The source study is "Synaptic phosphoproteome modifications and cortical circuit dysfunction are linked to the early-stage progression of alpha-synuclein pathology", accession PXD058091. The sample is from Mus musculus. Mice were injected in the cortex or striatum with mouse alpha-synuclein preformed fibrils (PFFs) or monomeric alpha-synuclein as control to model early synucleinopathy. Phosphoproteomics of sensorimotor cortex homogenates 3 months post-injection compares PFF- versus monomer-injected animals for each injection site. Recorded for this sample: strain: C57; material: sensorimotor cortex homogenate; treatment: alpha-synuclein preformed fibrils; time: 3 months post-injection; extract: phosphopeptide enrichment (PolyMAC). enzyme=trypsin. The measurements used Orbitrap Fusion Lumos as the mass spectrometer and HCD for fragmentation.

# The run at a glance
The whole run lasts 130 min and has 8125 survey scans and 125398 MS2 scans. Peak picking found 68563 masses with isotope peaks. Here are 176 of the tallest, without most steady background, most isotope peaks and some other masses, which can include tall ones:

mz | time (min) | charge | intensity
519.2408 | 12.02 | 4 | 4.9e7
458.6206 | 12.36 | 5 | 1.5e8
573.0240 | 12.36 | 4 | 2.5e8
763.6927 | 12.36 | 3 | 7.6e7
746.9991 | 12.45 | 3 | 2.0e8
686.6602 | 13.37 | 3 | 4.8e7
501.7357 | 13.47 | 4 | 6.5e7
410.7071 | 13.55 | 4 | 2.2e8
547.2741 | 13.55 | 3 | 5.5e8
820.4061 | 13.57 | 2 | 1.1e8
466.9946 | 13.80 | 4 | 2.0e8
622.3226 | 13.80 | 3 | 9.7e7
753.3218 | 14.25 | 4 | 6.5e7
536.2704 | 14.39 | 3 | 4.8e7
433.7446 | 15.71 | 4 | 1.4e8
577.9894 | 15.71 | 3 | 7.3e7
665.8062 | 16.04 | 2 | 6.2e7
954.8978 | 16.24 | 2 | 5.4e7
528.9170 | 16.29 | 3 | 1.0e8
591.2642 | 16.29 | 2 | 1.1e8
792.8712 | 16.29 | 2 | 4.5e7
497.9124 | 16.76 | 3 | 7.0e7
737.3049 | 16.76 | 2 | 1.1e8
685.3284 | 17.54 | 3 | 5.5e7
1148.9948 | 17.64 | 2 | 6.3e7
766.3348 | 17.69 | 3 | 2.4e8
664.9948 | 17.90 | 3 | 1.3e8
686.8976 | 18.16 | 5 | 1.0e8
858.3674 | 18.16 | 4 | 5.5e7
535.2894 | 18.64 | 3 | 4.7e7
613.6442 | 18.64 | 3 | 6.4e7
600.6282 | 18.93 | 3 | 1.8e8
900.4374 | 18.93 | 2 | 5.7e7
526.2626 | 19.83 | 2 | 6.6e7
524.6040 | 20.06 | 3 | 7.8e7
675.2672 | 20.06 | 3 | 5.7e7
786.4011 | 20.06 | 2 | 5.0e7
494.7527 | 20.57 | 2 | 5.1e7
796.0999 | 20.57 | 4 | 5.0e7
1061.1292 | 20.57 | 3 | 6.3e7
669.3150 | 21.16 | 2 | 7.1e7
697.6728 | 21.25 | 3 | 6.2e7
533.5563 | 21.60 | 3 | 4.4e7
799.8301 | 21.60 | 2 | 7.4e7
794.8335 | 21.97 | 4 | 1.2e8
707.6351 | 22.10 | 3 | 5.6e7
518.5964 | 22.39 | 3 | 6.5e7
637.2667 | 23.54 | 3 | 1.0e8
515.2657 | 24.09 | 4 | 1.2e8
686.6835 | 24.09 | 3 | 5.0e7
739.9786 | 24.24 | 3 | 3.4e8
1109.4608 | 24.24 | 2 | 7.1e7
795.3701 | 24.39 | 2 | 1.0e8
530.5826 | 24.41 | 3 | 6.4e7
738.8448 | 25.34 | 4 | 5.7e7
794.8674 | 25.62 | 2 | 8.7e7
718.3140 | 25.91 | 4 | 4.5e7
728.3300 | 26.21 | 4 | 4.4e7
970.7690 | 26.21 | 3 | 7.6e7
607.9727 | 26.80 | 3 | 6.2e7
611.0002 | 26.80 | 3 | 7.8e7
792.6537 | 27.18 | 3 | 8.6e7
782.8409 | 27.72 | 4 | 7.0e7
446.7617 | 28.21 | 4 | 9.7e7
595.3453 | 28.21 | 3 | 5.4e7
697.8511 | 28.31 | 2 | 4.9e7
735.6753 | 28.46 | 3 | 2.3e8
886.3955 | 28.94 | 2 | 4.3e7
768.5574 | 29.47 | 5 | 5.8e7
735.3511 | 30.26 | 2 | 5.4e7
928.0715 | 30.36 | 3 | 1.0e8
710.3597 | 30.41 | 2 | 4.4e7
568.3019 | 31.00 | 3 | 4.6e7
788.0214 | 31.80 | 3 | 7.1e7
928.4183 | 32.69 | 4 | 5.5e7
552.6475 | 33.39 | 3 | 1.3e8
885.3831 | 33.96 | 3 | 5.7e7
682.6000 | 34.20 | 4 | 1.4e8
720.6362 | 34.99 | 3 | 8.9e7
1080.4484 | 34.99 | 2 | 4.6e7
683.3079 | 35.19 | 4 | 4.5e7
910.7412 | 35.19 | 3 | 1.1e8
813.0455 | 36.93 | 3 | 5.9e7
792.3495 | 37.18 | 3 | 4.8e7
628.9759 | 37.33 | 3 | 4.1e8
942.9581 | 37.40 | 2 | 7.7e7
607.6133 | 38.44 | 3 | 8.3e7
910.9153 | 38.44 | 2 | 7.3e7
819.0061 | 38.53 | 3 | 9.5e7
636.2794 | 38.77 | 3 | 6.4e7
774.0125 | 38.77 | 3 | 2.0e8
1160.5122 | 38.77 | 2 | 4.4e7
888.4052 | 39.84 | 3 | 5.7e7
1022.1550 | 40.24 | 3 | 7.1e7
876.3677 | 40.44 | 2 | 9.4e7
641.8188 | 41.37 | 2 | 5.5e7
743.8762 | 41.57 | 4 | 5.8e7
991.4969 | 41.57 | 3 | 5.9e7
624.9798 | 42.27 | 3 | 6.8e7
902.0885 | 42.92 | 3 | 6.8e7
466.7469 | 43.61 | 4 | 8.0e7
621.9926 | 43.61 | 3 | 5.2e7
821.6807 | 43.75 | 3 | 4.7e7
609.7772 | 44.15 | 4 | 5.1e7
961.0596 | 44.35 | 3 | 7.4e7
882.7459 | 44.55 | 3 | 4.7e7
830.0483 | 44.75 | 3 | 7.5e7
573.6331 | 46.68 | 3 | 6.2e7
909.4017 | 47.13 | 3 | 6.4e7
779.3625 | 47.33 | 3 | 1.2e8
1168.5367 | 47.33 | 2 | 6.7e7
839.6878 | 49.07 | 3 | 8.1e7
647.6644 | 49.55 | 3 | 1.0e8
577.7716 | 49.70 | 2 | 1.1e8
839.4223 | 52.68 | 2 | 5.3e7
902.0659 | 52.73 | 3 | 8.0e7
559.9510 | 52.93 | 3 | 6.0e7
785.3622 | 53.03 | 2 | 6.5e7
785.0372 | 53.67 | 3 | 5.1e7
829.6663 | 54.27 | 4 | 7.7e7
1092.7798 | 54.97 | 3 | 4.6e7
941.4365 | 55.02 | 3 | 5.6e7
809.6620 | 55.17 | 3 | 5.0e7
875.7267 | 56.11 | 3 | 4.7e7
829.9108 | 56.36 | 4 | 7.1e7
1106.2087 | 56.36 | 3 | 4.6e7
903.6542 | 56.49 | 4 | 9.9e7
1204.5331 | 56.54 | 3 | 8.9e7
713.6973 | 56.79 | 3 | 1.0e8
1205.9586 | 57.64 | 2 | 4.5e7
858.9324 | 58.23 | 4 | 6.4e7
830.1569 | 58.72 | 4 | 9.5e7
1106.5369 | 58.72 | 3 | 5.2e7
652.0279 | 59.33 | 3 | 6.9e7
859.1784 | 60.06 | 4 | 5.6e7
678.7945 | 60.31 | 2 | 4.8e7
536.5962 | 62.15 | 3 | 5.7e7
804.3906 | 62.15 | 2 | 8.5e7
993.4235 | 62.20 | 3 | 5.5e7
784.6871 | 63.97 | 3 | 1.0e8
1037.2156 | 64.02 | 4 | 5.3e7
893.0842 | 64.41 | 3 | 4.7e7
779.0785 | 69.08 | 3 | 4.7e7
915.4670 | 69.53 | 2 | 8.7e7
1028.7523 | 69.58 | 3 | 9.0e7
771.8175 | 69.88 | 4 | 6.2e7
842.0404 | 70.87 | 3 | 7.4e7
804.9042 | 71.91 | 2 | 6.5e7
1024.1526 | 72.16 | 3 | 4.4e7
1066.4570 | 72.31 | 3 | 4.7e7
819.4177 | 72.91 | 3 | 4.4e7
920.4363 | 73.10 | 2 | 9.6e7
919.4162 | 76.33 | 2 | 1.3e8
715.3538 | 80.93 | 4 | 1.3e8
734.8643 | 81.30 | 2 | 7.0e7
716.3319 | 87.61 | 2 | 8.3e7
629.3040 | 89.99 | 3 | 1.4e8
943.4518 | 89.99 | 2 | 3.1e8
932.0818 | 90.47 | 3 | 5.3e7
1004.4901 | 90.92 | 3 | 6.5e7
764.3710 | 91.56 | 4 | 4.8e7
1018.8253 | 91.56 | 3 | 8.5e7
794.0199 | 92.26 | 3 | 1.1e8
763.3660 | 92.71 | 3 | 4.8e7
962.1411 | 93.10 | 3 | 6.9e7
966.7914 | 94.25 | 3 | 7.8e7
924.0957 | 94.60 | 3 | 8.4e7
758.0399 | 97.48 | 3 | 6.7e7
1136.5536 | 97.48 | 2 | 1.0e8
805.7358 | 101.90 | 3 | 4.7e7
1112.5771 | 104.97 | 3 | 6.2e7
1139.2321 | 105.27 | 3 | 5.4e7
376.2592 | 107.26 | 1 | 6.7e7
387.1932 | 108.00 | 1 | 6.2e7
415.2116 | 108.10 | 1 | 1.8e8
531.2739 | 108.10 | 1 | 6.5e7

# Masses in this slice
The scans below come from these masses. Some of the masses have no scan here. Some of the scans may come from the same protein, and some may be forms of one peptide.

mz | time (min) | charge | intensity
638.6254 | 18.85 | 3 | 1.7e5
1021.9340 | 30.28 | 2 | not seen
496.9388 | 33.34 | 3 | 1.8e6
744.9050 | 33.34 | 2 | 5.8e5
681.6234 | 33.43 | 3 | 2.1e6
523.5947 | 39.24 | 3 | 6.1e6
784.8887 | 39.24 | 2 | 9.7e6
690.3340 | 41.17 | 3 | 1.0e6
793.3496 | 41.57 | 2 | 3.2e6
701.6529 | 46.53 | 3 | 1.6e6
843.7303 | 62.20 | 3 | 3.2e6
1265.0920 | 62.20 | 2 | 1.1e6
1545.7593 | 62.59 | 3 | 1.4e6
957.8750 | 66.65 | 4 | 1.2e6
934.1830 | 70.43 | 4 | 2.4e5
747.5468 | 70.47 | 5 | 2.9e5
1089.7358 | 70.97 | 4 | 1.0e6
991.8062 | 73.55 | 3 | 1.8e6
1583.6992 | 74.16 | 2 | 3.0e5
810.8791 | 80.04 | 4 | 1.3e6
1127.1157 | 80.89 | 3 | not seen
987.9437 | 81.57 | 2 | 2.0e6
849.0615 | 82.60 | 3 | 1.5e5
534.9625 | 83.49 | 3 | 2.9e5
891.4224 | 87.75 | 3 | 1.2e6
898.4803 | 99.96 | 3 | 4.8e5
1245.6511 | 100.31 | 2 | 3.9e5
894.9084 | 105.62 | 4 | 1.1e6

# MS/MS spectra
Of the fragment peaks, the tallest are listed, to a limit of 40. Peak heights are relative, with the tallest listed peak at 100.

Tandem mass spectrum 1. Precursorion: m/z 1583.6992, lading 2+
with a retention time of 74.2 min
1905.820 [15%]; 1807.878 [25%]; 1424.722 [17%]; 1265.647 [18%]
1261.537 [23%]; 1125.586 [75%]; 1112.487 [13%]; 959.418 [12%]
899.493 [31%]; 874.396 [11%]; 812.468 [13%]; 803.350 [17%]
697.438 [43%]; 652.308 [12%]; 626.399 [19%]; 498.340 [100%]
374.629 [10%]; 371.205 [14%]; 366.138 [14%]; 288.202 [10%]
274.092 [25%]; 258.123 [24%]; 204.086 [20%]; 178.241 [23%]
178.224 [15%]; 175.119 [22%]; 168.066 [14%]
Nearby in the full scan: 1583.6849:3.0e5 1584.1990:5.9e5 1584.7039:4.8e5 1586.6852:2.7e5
Interpreted peaks: 175.119 (y(1)); 258.123 (b(2)); 288.202 (y(2)); 371.205 (b(3)); 498.340 (y(4)); 626.399 (y(5)); 697.438 (y(6)); 803.350 (b(7)); 812.468 (y(7)); 874.396 (b(8)); 899.493 (y(8)); 1125.586 (y(10)); 1261.537 (b(12)); 1265.647 (y(12)-H3PO4); 1807.878 (y(18)-H3PO4)
Ranking:
  WALSTEDANASDPSAEGTAS[Phospho]PESDAQPLIR (85%)

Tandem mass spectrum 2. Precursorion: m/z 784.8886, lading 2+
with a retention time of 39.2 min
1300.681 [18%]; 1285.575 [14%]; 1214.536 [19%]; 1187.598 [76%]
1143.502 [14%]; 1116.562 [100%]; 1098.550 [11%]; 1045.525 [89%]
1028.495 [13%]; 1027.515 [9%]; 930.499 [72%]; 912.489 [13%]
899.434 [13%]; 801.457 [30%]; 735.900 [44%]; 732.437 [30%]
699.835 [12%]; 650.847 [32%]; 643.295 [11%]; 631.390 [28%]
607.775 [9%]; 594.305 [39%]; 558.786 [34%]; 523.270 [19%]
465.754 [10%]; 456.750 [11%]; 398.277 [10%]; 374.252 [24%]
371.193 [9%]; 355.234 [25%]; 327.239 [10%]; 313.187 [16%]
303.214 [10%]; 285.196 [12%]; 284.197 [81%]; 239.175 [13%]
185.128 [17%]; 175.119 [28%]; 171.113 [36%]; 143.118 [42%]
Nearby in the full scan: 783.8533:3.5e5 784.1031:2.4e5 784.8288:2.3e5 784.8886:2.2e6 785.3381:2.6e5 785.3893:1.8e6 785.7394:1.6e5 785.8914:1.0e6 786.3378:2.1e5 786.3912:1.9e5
Interpreted peaks: 143.118 (a(2)); 171.113 (b(2)); 175.119 (y(1)); 185.128 (internal-LA); 284.197 (b(3)); 303.214 (y(2)); 327.239 (a(4)); 355.234 (b(4)); 371.193 (internal-LAAD); 374.252 (y(3)); 465.754 (y(9)-H3PO4++); 523.270 (y(10)-H3PO4++); 558.786 (y(11)-H3PO4++); 594.305 (y(12)-H3PO4++); 607.775 (y(11)++); 631.390 (y(6)); 643.295 (y(12)++); 650.847 (y(13)-H3PO4++); 699.835 (y(13)++); 732.437 (y(7)); 735.900 (precursor-H3PO4++); 801.457 (y(8)-H3PO4); 899.434 (y(8)); 930.499 (y(9)-H3PO4); 1045.525 (y(10)-H3PO4); 1116.562 (y(11)-H3PO4); 1143.502 (y(10)); 1187.598 (y(12)-H3PO4); 1214.536 (y(11)); 1285.575 (y(12)); 1300.681 (y(13)-H3PO4)
Ranking:
  GILAADES[Phospho]TGSIAKR (98%)

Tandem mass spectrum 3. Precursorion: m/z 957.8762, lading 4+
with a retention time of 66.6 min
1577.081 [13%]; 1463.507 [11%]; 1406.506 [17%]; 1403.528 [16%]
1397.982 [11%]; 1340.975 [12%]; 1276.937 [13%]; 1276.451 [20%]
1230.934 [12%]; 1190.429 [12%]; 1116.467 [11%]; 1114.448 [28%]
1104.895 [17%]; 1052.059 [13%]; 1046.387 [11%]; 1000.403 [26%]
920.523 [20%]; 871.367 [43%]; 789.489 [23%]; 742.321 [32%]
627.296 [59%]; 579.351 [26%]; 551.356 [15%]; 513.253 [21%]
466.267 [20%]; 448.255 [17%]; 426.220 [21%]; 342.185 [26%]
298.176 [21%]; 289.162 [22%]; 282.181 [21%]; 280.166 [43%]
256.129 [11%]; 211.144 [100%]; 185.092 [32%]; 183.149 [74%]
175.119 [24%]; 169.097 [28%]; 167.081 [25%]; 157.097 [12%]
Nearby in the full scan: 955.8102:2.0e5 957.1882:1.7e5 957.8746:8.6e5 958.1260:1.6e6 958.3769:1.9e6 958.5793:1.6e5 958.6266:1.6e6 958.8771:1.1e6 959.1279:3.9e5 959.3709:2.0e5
Interpreted peaks: 157.097 (internal-PS-CO); 167.081 (internal-PS-H2O); 169.097 (internal-PA); 175.119 (y(1)); 183.149 (a(2)); 185.092 (internal-PS); 211.144 (b(2)); 256.129 (internal-APS); 280.166 (internal-PSL-H2O); 282.181 (b(3)); 289.162 (y(2)); 298.176 (internal-PSL); 342.185 (internal-PLM); 426.220 (y(3)); 448.255 (b(5)-H2O); 466.267 (b(5)); 513.253 (y(4)); 551.356 (a(6)); 579.351 (b(6)); 627.296 (y(5)); 742.321 (y(6)); 789.489 (b(8)); 871.367 (y(7)); 920.523 (b(9)); 1000.403 (y(8)); 1114.448 (y(9)); 1190.429 (y(20)-H3PO4++); 1403.528 (y(11))
Ranking:
  LPAPSLPLMMEGNGN[Deamidated]GHEHC[Carbamidomethyl]S[Phospho]DC[Carbamidomethyl]ENEEDNSHNR (65%)
  LPAPSLPLMMEGN[Deamidated]GNGHEHC[Carbamidomethyl]S[Phospho]DC[Carbamidomethyl]ENEEDNSHNR (20%)

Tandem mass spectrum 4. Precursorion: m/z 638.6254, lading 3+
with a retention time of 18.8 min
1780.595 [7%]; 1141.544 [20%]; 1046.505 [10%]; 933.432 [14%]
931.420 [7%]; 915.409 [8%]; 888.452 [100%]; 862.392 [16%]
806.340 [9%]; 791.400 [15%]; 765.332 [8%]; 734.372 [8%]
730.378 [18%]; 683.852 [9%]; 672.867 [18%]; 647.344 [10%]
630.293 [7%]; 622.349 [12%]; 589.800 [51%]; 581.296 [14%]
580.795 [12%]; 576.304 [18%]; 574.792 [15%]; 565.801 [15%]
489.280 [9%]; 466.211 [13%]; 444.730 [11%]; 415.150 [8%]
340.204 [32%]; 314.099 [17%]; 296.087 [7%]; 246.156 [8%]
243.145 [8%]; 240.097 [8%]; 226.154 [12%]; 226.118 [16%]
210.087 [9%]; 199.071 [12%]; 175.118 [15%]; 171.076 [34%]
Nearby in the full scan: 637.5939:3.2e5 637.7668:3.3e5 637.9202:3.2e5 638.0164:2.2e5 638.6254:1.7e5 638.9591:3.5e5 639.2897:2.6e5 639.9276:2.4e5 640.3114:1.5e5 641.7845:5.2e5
Interpreted peaks: 175.118 (y(1)); 226.154 (internal-KP); 243.145 (internal-NK); 246.156 (y(2)); 444.730 (y(10)++); 489.280 (y(5)); 565.801 (y(12)++); 576.304 (y(6)); 622.349 (y(13)++); 647.344 (y(7)); 672.867 (y(14)++); 730.378 (y(15)++); 734.372 (y(8)); 791.400 (y(9)); 888.452 (y(10))
Ranking:
  AS[Phospho]SEDTLNKPGSASSGVAR (55%)
  ASS[Phospho]EDTLNKPGSASSGVAR (40%)
The fragments leave the site open.

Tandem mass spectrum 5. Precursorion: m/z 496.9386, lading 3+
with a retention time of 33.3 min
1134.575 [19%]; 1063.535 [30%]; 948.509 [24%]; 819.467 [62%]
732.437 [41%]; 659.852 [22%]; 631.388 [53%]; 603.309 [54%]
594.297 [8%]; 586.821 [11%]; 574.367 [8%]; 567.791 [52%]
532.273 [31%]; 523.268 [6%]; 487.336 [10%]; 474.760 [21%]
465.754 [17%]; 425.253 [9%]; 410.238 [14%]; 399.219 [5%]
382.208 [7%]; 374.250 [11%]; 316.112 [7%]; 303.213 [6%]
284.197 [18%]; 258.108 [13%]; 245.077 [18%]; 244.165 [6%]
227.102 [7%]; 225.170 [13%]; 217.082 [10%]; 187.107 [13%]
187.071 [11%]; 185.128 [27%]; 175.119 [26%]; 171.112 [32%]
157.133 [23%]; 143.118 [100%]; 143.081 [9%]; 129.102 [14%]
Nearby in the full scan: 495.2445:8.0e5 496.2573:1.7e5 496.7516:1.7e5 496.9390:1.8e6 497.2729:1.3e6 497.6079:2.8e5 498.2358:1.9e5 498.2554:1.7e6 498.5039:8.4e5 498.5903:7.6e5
Against scan 2, the neutral mass is about 79.97 Da lighter. The peaks in common include scan 2's b(2), b(3), y(1), y(2), y(3), y(6) and y(7). Moved by the same mass, divided by the ion's charge: scan 2's y(8) to 819.467, y(10) to 1063.535, y(11) to 1134.575, y(11)++ to 567.791, y(12)++ to 603.309.
Interpreted peaks: 143.081 (internal-AA); 143.118 (a(2)); 157.133 (internal-LA-CO); 171.112 (b(2)); 175.119 (y(1)); 185.128 (internal-LA); 187.071 (internal-AD); 217.082 (internal-ES); 245.077 (internal-DE); 258.108 (internal-AAD); 284.197 (b(3)); 303.213 (y(2)); 316.112 (internal-ADE); 374.250 (y(3)); 410.238 (y(8)++); 465.754 (y(9)-H2O++); 474.760 (y(9)++); 487.336 (y(4)); 523.268 (y(10)-H2O++); 532.273 (y(10)++); 567.791 (y(11)++); 574.367 (y(5)); 603.309 (y(12)++); 631.388 (y(6)); 659.852 (y(13)++); 732.437 (y(7)); 819.467 (y(8)); 948.509 (y(9)); 1063.535 (y(10)); 1134.575 (y(11))
Ranking:
  GILAADESTGSIAKR (99%)

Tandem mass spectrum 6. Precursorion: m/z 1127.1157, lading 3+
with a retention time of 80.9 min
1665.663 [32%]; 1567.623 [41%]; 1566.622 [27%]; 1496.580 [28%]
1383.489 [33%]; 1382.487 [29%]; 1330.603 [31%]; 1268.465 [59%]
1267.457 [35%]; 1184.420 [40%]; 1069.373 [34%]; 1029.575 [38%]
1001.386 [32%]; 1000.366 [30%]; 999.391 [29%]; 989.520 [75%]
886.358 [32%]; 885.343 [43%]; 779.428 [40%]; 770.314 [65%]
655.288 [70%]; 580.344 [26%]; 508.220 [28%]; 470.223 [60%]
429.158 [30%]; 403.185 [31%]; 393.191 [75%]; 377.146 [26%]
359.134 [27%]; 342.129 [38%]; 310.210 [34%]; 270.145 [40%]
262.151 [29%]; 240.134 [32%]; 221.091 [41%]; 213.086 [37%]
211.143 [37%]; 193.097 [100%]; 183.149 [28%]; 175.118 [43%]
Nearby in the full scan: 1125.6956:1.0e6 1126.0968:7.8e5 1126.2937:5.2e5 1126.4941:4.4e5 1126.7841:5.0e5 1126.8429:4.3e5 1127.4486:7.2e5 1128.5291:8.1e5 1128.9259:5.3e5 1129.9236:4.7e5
Interpreted peaks: 175.118 (y(1)); 193.097 (a(2)); 221.091 (b(2)); 262.151 (y(2)); 310.210 (internal-PLV); 342.129 (internal-PDE); 377.146 (b(4)-H2O); 393.191 (y(3)); 403.185 (internal-SSLD); 470.223 (internal-PDEK); 508.220 (y(4)); 655.288 (y(5)); 770.314 (y(6)); 885.343 (y(7)); 1000.366 (y(8)); 1184.420 (y(10)-H3PO4)
Ranking:
  GYSSLDQS[Phospho]PDEKPLVALDTDS[Phospho]DDDFDMSR picked at isotope +1 (45%)
  GYSSLDQSPDEKPLVALDT[Phospho]DS[Phospho]DDDFDMSR picked at isotope +1 (20%)
  GYSS[Phospho]LDQSPDEKPLVALDTDS[Phospho]DDDFDMSR picked at isotope +1 (10%)
  GYS[Phospho]SLDQSPDEKPLVALDTDS[Phospho]DDDFDMSR picked at isotope +1 (5%)
The fragments leave the site open.

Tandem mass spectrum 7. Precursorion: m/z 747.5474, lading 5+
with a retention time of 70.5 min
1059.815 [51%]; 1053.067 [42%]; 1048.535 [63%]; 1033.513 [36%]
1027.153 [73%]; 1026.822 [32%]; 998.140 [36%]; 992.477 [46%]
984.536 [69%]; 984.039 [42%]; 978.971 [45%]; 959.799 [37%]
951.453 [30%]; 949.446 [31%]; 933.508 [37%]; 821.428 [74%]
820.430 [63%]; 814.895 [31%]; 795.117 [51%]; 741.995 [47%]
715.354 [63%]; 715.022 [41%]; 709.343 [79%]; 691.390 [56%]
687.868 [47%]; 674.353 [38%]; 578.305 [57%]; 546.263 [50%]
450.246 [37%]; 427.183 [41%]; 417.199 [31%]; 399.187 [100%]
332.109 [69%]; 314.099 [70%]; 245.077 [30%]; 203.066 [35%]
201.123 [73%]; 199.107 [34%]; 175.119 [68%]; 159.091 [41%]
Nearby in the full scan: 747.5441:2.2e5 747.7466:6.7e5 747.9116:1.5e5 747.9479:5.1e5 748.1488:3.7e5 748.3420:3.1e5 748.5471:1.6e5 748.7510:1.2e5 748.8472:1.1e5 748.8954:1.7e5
Interpreted peaks: 175.119 (y(1)); 314.099 (b(3)-H2O); 332.109 (b(3)); 427.183 (b(4)-H2O); 450.246 (y(3)); 578.305 (y(4)); 674.353 (y(5)-NH3); 687.868 (y(11)++); 691.390 (y(5)); 820.430 (y(6)); 933.508 (y(7)); 984.039 (y(17)-H3PO4++); 984.536 (y(17)-H3PO4++ 13C); 1048.535 (y(8))
Ranking:
  ESDILSDEDEDFHHPLKQGS[Phospho]PTKDIEIQFQR (80%)
  ESDILS[Phospho]DEDEDFHHPLKQGSPTKDIEIQFQR (10%)
The fragments leave the site open.

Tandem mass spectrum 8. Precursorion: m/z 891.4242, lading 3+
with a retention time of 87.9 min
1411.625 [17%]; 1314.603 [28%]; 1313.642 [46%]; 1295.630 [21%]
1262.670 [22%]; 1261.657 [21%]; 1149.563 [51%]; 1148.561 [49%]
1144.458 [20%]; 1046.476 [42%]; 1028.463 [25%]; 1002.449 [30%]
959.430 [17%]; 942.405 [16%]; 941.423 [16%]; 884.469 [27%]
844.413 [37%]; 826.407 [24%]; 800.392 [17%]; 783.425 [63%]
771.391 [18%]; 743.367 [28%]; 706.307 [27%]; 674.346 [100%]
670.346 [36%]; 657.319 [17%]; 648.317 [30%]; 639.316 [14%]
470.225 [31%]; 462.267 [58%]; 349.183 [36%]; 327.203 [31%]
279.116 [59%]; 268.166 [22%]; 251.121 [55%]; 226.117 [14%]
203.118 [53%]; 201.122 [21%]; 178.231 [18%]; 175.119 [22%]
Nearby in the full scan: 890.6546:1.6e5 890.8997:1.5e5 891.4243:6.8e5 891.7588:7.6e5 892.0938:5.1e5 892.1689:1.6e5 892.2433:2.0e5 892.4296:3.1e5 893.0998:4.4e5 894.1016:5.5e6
Interpreted peaks: 175.119 (y(1)); 201.122 (internal-VT); 251.121 (a(2)); 268.166 (internal-IPG); 279.116 (b(2)); 327.203 (internal-PTK); 349.183 (y(3)); 462.267 (y(4)); 470.225 (internal-PGLSD); 657.319 (y(6)-NH3); 670.346 (internal-PTKIDD); 674.346 (y(6)); 706.307 (y(13)++); 743.367 (y(7)-H3PO4); 844.413 (y(8)-H3PO4); 942.405 (y(8)); 959.430 (y(9)-H3PO4); 1046.476 (y(10)-H3PO4); 1144.458 (y(10)); 1148.561 (b(10)); 1149.563 (b(10) 13C); 1261.657 (b(11)); 1262.670 (b(11) 13C); 1313.642 (y(13)-H3PO4); 1411.625 (y(13))
Ranking:
  FMVTPTKIDDIPGLSDTS[Phospho]PDLSSR (90%)

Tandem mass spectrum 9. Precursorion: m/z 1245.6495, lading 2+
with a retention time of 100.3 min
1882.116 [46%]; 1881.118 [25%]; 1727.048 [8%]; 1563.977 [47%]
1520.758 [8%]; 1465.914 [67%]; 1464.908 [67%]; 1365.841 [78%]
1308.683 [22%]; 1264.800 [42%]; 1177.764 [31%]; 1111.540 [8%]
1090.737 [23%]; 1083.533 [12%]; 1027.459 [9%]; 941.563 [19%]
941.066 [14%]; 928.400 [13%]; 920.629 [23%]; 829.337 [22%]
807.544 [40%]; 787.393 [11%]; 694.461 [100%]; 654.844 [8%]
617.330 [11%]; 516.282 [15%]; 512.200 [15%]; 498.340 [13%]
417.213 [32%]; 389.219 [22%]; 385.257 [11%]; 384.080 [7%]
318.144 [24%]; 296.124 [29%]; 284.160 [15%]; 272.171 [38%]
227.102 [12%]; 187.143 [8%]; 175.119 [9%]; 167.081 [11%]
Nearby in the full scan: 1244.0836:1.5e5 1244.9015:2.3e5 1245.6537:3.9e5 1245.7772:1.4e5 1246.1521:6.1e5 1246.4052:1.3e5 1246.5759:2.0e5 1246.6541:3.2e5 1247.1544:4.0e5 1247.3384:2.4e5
Interpreted peaks: 175.119 (y(1)); 227.102 (internal-PE); 272.171 (y(2)); 318.144 (internal-PGY); 384.080 (b(3)); 385.257 (y(3)); 417.213 (internal-PGYV); 498.340 (y(4)); 512.200 (b(5)-H3PO4); 516.282 (internal-PGYVV); 617.330 (internal-PGYVVT); 694.461 (y(6)); 807.544 (y(7)); 829.337 (b(8)-H3PO4); 920.629 (y(8)); 928.400 (b(9)-H3PO4); 941.066 (y(18)++); 941.563 (y(18)++ 13C); 1090.737 (y(10)); 1177.764 (y(11)); 1264.800 (y(12)); 1365.841 (y(13)); 1464.908 (y(14)); 1465.914 (y(14) 13C); 1563.977 (y(15)); 1727.048 (y(16)); 1881.118 (y(18)); 1882.116 (y(18) 13C)
Ranking:
  SES[Phospho]PEPGYVVTSSGLLLPVLLPR (70%)
  S[Phospho]ESPEPGYVVTSSGLLLPVLLPR (30%)
The fragments leave the site open.

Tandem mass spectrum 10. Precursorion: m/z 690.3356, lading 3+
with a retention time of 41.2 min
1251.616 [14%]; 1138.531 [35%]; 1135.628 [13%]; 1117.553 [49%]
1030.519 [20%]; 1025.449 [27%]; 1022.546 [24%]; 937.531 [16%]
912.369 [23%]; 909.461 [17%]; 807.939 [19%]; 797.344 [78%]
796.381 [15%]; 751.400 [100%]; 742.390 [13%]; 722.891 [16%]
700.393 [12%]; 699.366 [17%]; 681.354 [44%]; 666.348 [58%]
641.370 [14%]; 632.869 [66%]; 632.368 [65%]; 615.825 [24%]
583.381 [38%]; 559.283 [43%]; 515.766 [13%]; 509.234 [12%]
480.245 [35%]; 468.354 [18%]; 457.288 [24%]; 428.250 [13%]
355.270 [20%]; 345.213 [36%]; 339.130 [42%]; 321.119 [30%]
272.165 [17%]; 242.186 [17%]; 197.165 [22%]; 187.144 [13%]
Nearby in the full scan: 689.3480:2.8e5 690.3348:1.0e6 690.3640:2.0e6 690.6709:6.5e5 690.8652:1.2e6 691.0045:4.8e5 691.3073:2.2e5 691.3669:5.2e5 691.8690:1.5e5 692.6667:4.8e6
Interpreted peaks: 457.288 (y(4)); 515.766 (y(10)++); 559.283 (y(11)++); 615.825 (y(12)++); 666.348 (y(13)++); 722.891 (y(14)++); 742.390 (y(15)-H2O++); 751.400 (y(15)++); 807.939 (y(16)++); 1030.519 (y(10)); 1117.553 (y(11))
Ranking:
  EGS[Phospho]TLGLTISGGTDKDGKPR (55%)
  EGST[Phospho]LGLTISGGTDKDGKPR (30%)
The fragments leave the site open.

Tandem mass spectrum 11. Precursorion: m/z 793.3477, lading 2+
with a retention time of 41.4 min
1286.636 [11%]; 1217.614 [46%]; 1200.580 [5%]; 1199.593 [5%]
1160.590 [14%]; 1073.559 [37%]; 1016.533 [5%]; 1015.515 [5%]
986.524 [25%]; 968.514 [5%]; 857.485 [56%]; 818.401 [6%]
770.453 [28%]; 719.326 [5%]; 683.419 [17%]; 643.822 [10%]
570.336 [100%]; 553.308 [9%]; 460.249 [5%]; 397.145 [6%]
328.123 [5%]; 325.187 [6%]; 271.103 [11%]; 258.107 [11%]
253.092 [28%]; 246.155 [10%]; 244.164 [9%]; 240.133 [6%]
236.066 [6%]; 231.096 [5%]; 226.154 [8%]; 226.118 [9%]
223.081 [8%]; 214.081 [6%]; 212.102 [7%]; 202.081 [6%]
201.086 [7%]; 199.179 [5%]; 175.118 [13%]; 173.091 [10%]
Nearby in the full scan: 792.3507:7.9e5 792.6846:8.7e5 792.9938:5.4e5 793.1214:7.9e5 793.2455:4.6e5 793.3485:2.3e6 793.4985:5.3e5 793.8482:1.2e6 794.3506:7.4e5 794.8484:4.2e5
Interpreted peaks: 175.118 (y(1)); 202.081 (b(2)); 212.102 (internal-PN); 246.155 (y(2)); 271.103 (b(3)-H3PO4); 325.187 (internal-LPN); 328.123 (b(4)-H3PO4); 553.308 (y(5)-NH3); 570.336 (y(5)); 643.822 (y(13)-H3PO4++); 683.419 (y(6)); 770.453 (y(7)); 857.485 (y(8)); 968.514 (y(9)-H2O); 986.524 (y(9)); 1073.559 (y(10)); 1160.590 (y(11)); 1199.593 (y(12)-H2O); 1200.580 (y(12)-NH3); 1217.614 (y(12)); 1286.636 (y(13)-H3PO4)
Ranking:
  NSS[Phospho]GSSESSLPNLAR (98%)

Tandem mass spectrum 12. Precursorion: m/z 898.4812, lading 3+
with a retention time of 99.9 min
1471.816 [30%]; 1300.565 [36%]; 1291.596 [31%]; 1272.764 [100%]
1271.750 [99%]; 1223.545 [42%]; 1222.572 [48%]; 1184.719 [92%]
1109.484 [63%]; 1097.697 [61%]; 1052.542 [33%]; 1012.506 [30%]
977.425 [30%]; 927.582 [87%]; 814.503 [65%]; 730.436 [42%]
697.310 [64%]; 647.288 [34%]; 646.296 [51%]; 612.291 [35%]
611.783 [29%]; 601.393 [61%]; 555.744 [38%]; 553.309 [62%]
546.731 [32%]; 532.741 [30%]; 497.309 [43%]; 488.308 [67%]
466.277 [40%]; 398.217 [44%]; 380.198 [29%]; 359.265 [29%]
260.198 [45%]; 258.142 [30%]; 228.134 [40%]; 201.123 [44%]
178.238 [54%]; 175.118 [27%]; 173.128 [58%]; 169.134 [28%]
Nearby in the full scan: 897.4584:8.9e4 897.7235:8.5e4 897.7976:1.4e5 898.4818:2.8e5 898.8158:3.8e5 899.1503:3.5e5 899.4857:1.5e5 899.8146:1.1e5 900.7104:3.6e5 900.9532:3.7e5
Interpreted peaks: 173.128 (internal-SI-CO); 201.123 (internal-SI); 228.134 (internal-NL); 260.198 (y(2)); 359.265 (y(3)); 488.308 (y(4)); 546.731 (b(11)-NH3++); 601.393 (y(5)); 611.783 (b(12)++); 646.296 (b(13)-H2O++); 697.310 (b(7)); 814.503 (y(7)); 927.582 (y(8)); 977.425 (b(10)-H2O); 1097.697 (y(10)); 1109.484 (b(11)); 1184.719 (y(11)); 1222.572 (b(12)); 1271.750 (y(12)); 1291.596 (b(13)-H2O)
Ranking:
  GASIAHC[Carbamidomethyl]PNSNLSLSSGLLNVLEVLK (90%)

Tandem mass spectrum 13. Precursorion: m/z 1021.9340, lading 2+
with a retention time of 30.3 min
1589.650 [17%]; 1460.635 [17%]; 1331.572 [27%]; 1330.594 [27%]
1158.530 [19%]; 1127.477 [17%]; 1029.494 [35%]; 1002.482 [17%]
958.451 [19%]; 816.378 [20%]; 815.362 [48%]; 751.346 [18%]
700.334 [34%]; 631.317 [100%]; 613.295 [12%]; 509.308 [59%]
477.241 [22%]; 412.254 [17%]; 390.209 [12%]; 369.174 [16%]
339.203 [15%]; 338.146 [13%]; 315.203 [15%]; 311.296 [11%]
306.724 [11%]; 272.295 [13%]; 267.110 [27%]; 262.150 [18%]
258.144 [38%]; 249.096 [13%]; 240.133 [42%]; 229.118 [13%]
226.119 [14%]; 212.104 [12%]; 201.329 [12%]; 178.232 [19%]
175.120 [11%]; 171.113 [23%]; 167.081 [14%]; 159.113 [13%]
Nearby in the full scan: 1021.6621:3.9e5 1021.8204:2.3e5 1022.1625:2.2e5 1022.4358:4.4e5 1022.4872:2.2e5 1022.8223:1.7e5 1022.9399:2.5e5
Interpreted peaks: 171.113 (b(2)); 175.120 (y(1)); 229.118 (internal-VE); 240.133 (b(3)-H2O); 258.144 (b(3)); 262.150 (y(2)); 339.203 (b(4)-H2O); 390.209 (y(3)); 477.241 (y(4)); 613.295 (y(6)-H2O); 631.317 (y(6)); 700.334 (y(7)-H3PO4); 815.362 (y(8)-H3PO4); 1029.494 (y(10)-H3PO4); 1127.477 (y(10)); 1158.530 (y(11)-H3PO4); 1330.594 (y(13)-H3PO4)
Ranking:
  VASVEEGDETLDS[Phospho]PGSQSR (99%)

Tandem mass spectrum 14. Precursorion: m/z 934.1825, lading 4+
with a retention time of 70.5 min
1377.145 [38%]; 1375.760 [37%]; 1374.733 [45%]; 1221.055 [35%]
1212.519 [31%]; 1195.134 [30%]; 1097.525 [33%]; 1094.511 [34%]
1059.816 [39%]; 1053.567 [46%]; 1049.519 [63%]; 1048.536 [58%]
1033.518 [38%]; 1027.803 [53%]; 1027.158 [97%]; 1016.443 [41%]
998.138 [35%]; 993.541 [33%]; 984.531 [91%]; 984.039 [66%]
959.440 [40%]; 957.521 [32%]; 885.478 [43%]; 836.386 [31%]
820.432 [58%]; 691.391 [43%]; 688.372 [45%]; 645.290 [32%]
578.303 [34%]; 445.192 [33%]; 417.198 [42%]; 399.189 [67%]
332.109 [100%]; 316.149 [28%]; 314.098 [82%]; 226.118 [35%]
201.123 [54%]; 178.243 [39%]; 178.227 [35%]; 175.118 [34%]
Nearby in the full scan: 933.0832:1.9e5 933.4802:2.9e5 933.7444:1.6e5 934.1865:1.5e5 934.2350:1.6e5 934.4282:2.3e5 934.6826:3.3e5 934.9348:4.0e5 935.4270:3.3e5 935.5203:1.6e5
Interpreted peaks: 175.118 (y(1)); 314.098 (b(3)-H2O); 316.149 (internal-SDI); 332.109 (b(3)); 417.198 (a(4)); 445.192 (b(4)); 578.303 (y(4)); 691.391 (y(5)); 820.432 (y(6)); 984.039 (y(17)-H3PO4++); 1048.536 (y(8)); 1374.733 (y(11))
Ranking:
  ESDILSDEDEDFHHPLKQGS[Phospho]PTKDIEIQFQR (80%)
  ESDILS[Phospho]DEDEDFHHPLKQGSPTKDIEIQFQR (5%)
The fragments leave the site open.

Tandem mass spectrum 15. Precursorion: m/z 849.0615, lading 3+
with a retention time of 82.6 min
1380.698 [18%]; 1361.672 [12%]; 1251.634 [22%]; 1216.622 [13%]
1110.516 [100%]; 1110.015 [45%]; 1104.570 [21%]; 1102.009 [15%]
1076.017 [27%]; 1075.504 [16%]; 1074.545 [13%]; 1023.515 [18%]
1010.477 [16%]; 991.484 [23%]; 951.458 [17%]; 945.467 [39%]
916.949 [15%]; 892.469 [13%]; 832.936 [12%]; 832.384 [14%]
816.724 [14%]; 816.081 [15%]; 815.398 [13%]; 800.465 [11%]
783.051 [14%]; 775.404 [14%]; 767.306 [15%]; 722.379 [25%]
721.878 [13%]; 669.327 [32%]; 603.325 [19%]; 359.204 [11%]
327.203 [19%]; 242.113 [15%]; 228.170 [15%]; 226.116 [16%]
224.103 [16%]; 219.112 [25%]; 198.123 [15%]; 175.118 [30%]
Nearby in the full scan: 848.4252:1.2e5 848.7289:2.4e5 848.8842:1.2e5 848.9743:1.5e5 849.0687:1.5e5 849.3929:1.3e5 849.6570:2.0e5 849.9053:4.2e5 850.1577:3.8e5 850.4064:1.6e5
Interpreted peaks: 175.118 (y(1)); 228.170 (b(2)); 603.325 (y(5)); 721.878 (y(12)++); 722.379 (y(12)++ 13C); 815.398 (y(7)); 916.949 (y(15)++); 945.467 (y(16)++); 1075.504 (y(18)++); 1110.015 (y(19)-H3PO4++); 1110.516 (y(19)-H3PO4++ 13C)
Ranking:
  VKS[Phospho]MEGFQDLLNMRPDQSNVR picked at isotope +1 (90%)

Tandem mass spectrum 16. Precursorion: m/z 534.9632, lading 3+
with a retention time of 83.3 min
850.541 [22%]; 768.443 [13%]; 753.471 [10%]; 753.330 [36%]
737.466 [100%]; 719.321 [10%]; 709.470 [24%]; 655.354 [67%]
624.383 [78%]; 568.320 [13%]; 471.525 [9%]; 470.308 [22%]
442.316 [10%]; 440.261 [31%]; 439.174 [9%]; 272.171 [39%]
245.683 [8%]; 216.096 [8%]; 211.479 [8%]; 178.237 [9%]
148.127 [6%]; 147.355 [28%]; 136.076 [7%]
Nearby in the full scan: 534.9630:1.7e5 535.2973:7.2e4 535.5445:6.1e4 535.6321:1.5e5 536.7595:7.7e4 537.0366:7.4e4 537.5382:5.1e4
Interpreted peaks: 216.096 (internal-SQ); 272.171 (y(2)); 439.174 (y(3)); 440.261 (y(4)-H3PO4); 442.316 (a(4)); 470.308 (b(4)); 568.320 (y(5)-H3PO4); 624.383 (b(6)); 655.354 (y(6)-H3PO4); 709.470 (a(7)); 737.466 (b(7)); 753.330 (y(6)); 768.443 (y(7)-H3PO4)
Ranking:
  RLSLPGLLSQVS[Phospho]PR (99%)

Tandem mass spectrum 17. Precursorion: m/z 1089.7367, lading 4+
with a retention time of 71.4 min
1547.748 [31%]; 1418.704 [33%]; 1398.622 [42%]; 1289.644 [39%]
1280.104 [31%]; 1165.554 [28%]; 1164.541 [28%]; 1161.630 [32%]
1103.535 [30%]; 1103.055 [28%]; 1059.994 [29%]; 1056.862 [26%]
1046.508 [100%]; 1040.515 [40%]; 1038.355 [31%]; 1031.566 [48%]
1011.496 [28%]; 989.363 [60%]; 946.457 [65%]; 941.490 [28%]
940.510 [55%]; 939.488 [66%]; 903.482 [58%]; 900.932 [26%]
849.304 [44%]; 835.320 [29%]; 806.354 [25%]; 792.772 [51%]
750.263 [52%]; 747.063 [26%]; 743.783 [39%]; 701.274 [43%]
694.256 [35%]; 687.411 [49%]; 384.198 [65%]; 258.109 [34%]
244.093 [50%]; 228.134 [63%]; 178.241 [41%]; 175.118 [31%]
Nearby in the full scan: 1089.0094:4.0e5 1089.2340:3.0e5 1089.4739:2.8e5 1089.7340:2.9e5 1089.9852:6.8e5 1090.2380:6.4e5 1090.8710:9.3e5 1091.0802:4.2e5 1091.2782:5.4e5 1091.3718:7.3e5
Interpreted peaks: 175.118 (y(1)); 384.198 (b(4)-H3PO4); 687.411 (y(6)); 694.256 (b(6)); 903.482 (y(8)); 946.457 (y(17)++); 1031.566 (y(9)); 1046.508 (y(19)++); 1103.055 (y(20)++); 1280.104 (y(23)-NH3++); 1418.704 (y(12)); 1547.748 (y(13))
Ranking:
  SRS[Phospho]APDGGDEETQEQLQDQIAESGSIEEEEKTDNATLLR (65%)
  S[Phospho]RSAPDGGDEETQEQLQDQIAESGSIEEEEKTDNATLLR (25%)
The fragments leave the site open.

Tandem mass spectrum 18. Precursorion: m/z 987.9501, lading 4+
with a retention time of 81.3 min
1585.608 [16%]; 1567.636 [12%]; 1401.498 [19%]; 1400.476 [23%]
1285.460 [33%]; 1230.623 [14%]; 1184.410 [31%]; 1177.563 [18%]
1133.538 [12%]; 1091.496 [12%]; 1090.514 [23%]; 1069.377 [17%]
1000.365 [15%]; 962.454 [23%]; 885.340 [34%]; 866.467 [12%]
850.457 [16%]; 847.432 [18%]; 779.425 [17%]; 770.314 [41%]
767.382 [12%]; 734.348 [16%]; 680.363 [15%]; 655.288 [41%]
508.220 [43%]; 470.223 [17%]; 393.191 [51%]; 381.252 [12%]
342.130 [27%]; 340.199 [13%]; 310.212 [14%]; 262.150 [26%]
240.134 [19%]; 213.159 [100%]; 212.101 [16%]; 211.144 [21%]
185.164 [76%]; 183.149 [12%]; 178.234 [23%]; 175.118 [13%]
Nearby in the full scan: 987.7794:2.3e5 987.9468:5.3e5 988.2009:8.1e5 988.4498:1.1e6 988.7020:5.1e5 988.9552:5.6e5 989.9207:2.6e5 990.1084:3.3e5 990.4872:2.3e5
Interpreted peaks: 175.118 (y(1)); 183.149 (internal-PL-CO); 185.164 (a(2)); 211.144 (internal-PL); 212.101 (internal-PN); 213.159 (b(2)); 262.150 (y(2)); 310.212 (internal-PLV); 340.199 (internal-PNK); 342.130 (internal-PDE); 381.252 (internal-PLVA); 393.191 (y(3)); 470.223 (internal-PDEK); 508.220 (y(4)); 655.288 (y(5)); 680.363 (internal-PDEKPL); 770.314 (y(6)); 885.340 (y(7)); 1000.365 (y(8)); 1069.377 (y(9)-H3PO4); 1184.410 (y(10)-H3PO4); 1285.460 (y(11)-H3PO4); 1400.476 (y(12)-H3PO4)
Ranking:
  LVVPNKGYSSLDQSPDEKPLVALDTDS[Phospho]DDDFDMSR (90%)

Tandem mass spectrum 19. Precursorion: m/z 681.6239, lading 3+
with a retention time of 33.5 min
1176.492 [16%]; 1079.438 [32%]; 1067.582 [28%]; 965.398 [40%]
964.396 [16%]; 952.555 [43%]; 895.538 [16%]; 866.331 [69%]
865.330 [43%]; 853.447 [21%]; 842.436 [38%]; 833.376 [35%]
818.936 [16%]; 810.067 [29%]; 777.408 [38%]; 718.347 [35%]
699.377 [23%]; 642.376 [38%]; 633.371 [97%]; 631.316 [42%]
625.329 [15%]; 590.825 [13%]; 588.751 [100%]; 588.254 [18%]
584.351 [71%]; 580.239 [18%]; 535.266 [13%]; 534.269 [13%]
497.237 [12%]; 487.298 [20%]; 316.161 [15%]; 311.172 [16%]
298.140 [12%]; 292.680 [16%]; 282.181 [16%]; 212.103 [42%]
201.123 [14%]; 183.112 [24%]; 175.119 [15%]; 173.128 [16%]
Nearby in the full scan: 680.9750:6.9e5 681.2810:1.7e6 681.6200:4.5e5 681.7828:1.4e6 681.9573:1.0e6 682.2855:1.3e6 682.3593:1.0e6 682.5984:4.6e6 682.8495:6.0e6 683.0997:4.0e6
Interpreted peaks: 175.119 (y(1)); 316.161 (y(6)++); 534.269 (y(5)); 631.316 (y(6)); 718.347 (y(7)); 833.376 (y(8))
Ranking:
  VASVEEGDET[Phospho]LDSPGSQSR (65%)
  VAS[Phospho]VEEGDETLDSPGSQSR (25%)
The fragments leave the site open.

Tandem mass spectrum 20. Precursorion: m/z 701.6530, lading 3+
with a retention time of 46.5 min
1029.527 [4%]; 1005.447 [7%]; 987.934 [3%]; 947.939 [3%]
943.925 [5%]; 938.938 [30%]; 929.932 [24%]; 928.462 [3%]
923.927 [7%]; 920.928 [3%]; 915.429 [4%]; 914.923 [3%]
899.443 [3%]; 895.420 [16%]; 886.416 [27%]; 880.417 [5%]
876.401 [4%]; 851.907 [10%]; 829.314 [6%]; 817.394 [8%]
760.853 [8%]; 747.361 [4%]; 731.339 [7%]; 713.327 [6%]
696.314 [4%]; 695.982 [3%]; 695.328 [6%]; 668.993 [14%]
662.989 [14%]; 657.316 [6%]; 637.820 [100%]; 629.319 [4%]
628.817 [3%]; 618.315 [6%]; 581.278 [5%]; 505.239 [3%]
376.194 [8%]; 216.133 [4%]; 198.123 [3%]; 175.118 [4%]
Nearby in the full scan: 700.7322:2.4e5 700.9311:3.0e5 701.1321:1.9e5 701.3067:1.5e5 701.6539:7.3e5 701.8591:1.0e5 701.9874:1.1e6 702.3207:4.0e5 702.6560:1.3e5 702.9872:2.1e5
Interpreted peaks: 175.118 (y(1)); 198.123 (b(2)-H2O); 216.133 (b(2)); 376.194 (y(4)); 505.239 (y(5)); 581.278 (y(10)++); 618.315 (y(6)); 628.817 (y(11)-H2O++); 629.319 (y(11)-H2O++ 13C); 637.820 (y(11)++); 668.993 (precursor-H3PO4+++); 695.328 (y(12)++); 695.982 (precursor-NH3+++); 696.314 (precursor-NH3+++ 13C); 731.339 (b(7)-H3PO4); 747.361 (y(7)); 760.853 (y(13)++); 817.394 (y(14)++); 829.314 (b(7)); 851.907 (y(15)-H3PO4++); 876.401 (y(8)); 895.420 (y(16)-H3PO4++); 938.938 (y(17)-H3PO4++); 987.934 (y(17)++); 1005.447 (y(9))
Ranking:
  KSSS[Phospho]LMDIREEELEGGSR (90%)
  KSS[Phospho]SLMDIREEELEGGSR (5%)
The fragments leave the site open.

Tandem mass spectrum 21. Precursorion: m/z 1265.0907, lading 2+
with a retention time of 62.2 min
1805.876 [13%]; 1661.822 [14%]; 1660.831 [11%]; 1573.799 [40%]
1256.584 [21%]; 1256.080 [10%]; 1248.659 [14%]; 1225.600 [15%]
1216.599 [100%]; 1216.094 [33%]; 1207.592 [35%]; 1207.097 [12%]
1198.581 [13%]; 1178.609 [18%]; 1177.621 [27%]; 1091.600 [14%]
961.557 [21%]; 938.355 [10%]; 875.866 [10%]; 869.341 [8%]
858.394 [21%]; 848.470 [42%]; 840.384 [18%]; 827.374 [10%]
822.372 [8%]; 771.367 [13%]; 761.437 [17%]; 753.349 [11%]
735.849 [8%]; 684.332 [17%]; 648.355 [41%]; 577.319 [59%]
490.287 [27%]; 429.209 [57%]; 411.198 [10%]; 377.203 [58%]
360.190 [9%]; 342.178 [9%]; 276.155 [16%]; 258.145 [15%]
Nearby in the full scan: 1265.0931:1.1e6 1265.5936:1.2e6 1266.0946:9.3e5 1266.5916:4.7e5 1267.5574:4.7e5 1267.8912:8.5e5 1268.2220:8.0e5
Interpreted peaks: 258.145 (y(2)-H2O); 276.155 (y(2)); 342.178 (b(4)-H2O); 360.190 (b(4)); 377.203 (y(3)); 429.209 (b(5)-H3PO4); 490.287 (y(4)); 577.319 (y(5)); 648.355 (y(6)); 684.332 (b(8)-H3PO4); 761.437 (y(7)); 771.367 (b(9)-H3PO4); 848.470 (y(8)); 858.394 (b(10)-H3PO4); 869.341 (b(9)); 875.866 (b(18)-H2O++); 938.355 (b(10)-H2O); 961.557 (y(9)); 1177.621 (y(11)); 1216.094 (precursor-H3PO4++); 1248.659 (y(12)); 1256.080 (precursor-H2O++); 1256.584 (precursor-NH3++); 1573.799 (y(15)); 1660.831 (y(16)); 1661.822 (y(16) 13C)
Ranking:
  SSKGS[Phospho]PTGSSPNNASELSLASLTEK (85%)

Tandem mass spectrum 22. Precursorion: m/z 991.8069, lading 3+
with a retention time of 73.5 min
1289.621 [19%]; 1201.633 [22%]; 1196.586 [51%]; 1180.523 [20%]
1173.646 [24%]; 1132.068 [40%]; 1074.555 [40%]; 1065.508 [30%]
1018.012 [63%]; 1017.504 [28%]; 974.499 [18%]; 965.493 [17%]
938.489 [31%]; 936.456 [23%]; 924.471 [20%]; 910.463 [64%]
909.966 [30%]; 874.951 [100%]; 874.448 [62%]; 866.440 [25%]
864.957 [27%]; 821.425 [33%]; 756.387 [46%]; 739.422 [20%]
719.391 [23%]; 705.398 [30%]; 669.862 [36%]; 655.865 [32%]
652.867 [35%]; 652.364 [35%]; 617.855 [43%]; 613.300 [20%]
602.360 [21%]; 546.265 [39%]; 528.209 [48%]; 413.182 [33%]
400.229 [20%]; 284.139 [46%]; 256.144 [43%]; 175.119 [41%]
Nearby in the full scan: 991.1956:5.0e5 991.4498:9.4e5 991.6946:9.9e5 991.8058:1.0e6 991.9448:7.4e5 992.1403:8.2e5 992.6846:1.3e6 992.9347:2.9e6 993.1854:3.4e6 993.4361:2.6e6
Interpreted peaks: 175.119 (y(1)); 400.229 (y(4)); 413.182 (internal-PWE); 528.209 (internal-PWED); 613.300 (b(5)); 617.855 (y(11)++); 652.364 (y(12)-H2O++); 652.867 (y(12)-NH3++); 874.448 (y(16)-H3PO4++); 874.951 (y(16)-H3PO4++ 13C); 909.966 (y(17)-H3PO4++); 910.463 (y(17)-H3PO4++ 13C); 974.499 (y(18)-H3PO4++); 1018.012 (y(19)-H3PO4++); 1074.555 (y(20)-H3PO4++); 1132.068 (y(21)-H3PO4++); 1196.586 (y(22)-H3PO4++); 1289.621 (y(23)-H3PO4++)
Ranking:
  LSPWEDLSQ[Deamidated]APT[Phospho]MDSPLEKNPRPAGR (60%)
  LSPWEDLSQAPTMDS[Phospho]PLEKNPRPAGR picked at isotope +1 (30%)

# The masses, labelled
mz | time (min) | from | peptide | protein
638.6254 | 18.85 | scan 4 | AS[Phospho]SEDTLNKPGSASSGVAR (site uncertain) | Specc1
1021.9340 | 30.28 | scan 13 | VASVEEGDETLDS[Phospho]PGSQSR | Plch2
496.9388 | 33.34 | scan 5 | GILAADESTGSIAKR | Aldoa
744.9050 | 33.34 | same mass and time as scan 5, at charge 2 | GILAADESTGSIAKR | Aldoa
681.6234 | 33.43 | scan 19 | VASVEEGDET[Phospho]LDSPGSQSR (site uncertain) | Plch2
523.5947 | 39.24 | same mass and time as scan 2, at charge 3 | GILAADES[Phospho]TGSIAKR | Aldoa
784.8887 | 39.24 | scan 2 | GILAADES[Phospho]TGSIAKR | Aldoa
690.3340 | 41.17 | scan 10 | EGS[Phospho]TLGLTISGGTDKDGKPR (site uncertain) | Grip2
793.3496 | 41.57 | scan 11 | NSS[Phospho]GSSESSLPNLAR | Aak1
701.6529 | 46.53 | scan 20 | KSSS[Phospho]LMDIREEELEGGSR (site uncertain) | Als2
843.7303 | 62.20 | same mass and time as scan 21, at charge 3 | SSKGS[Phospho]PTGSSPNNASELSLASLTEK | Specc1
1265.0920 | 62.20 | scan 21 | SSKGS[Phospho]PTGSSPNNASELSLASLTEK | Specc1
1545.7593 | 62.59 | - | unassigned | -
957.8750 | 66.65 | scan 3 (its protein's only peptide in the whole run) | LPAPSLPLMMEGNGN[Deamidated]GHEHC[Carbamidomethyl]S[Phospho]DC[Carbamidomethyl]ENEEDNSHNR (uncertain) | Nmt1 (rests on one peptide)
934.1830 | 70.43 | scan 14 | ESDILSDEDEDFHHPLKQGS[Phospho]PTKDIEIQFQR (site uncertain) | Tiam2
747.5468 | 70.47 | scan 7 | ESDILSDEDEDFHHPLKQGS[Phospho]PTKDIEIQFQR (site uncertain) | Tiam2
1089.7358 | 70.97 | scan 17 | SRS[Phospho]APDGGDEETQEQLQDQIAESGSIEEEEKTDNATLLR (site uncertain) | Wdfy3
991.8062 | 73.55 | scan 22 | LSPWEDLSQ[Deamidated]APT[Phospho]MDSPLEKNPRPAGR (modification uncertain) | Plppr2
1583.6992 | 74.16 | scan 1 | WALSTEDANASDPSAEGTAS[Phospho]PESDAQPLIR | Specc1
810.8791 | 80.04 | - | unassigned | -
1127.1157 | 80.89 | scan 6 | GYSSLDQS[Phospho]PDEKPLVALDTDS[Phospho]DDDFDMSR picked at isotope +1 (site uncertain) | Fam219a
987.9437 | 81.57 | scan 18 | LVVPNKGYSSLDQSPDEKPLVALDTDS[Phospho]DDDFDMSR | Fam219a
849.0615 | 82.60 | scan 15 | VKS[Phospho]MEGFQDLLNMRPDQSNVR picked at isotope +1 | Slc12a6
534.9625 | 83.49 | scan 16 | RLSLPGLLSQVS[Phospho]PR | Als2
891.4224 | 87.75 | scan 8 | FMVTPTKIDDIPGLSDTS[Phospho]PDLSSR | Slc12a6
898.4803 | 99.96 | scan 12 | GASIAHC[Carbamidomethyl]PNSNLSLSSGLLNVLEVLK | Gda
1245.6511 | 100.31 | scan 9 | SES[Phospho]PEPGYVVTSSGLLLPVLLPR (site uncertain) | Als2
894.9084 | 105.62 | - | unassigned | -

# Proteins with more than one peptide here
- Scans 1, 4 and 21: 3 peptides of Cytospin-B (Specc1, Q5SXY1). These scans cover residues 53-71, 197-226 and 351-375 of its 1067 residues.
- Scans 6 and 18: 2 peptides of Protein FAM219A (Fam219a, Q9D772). These scans cover residues 61-95 of its 157 residues.
- Scans 8 and 15: 2 peptides of Solute carrier family 12 member 6 (Slc12a6, Q924N4). These scans cover residues 15-38 and 1062-1082 of its 1150 residues.
- Scans 9, 16 and 20: 3 peptides of Alsin (Als2, Q920R0). These scans cover residues 457-488 and 1456-1478 of its 1651 residues.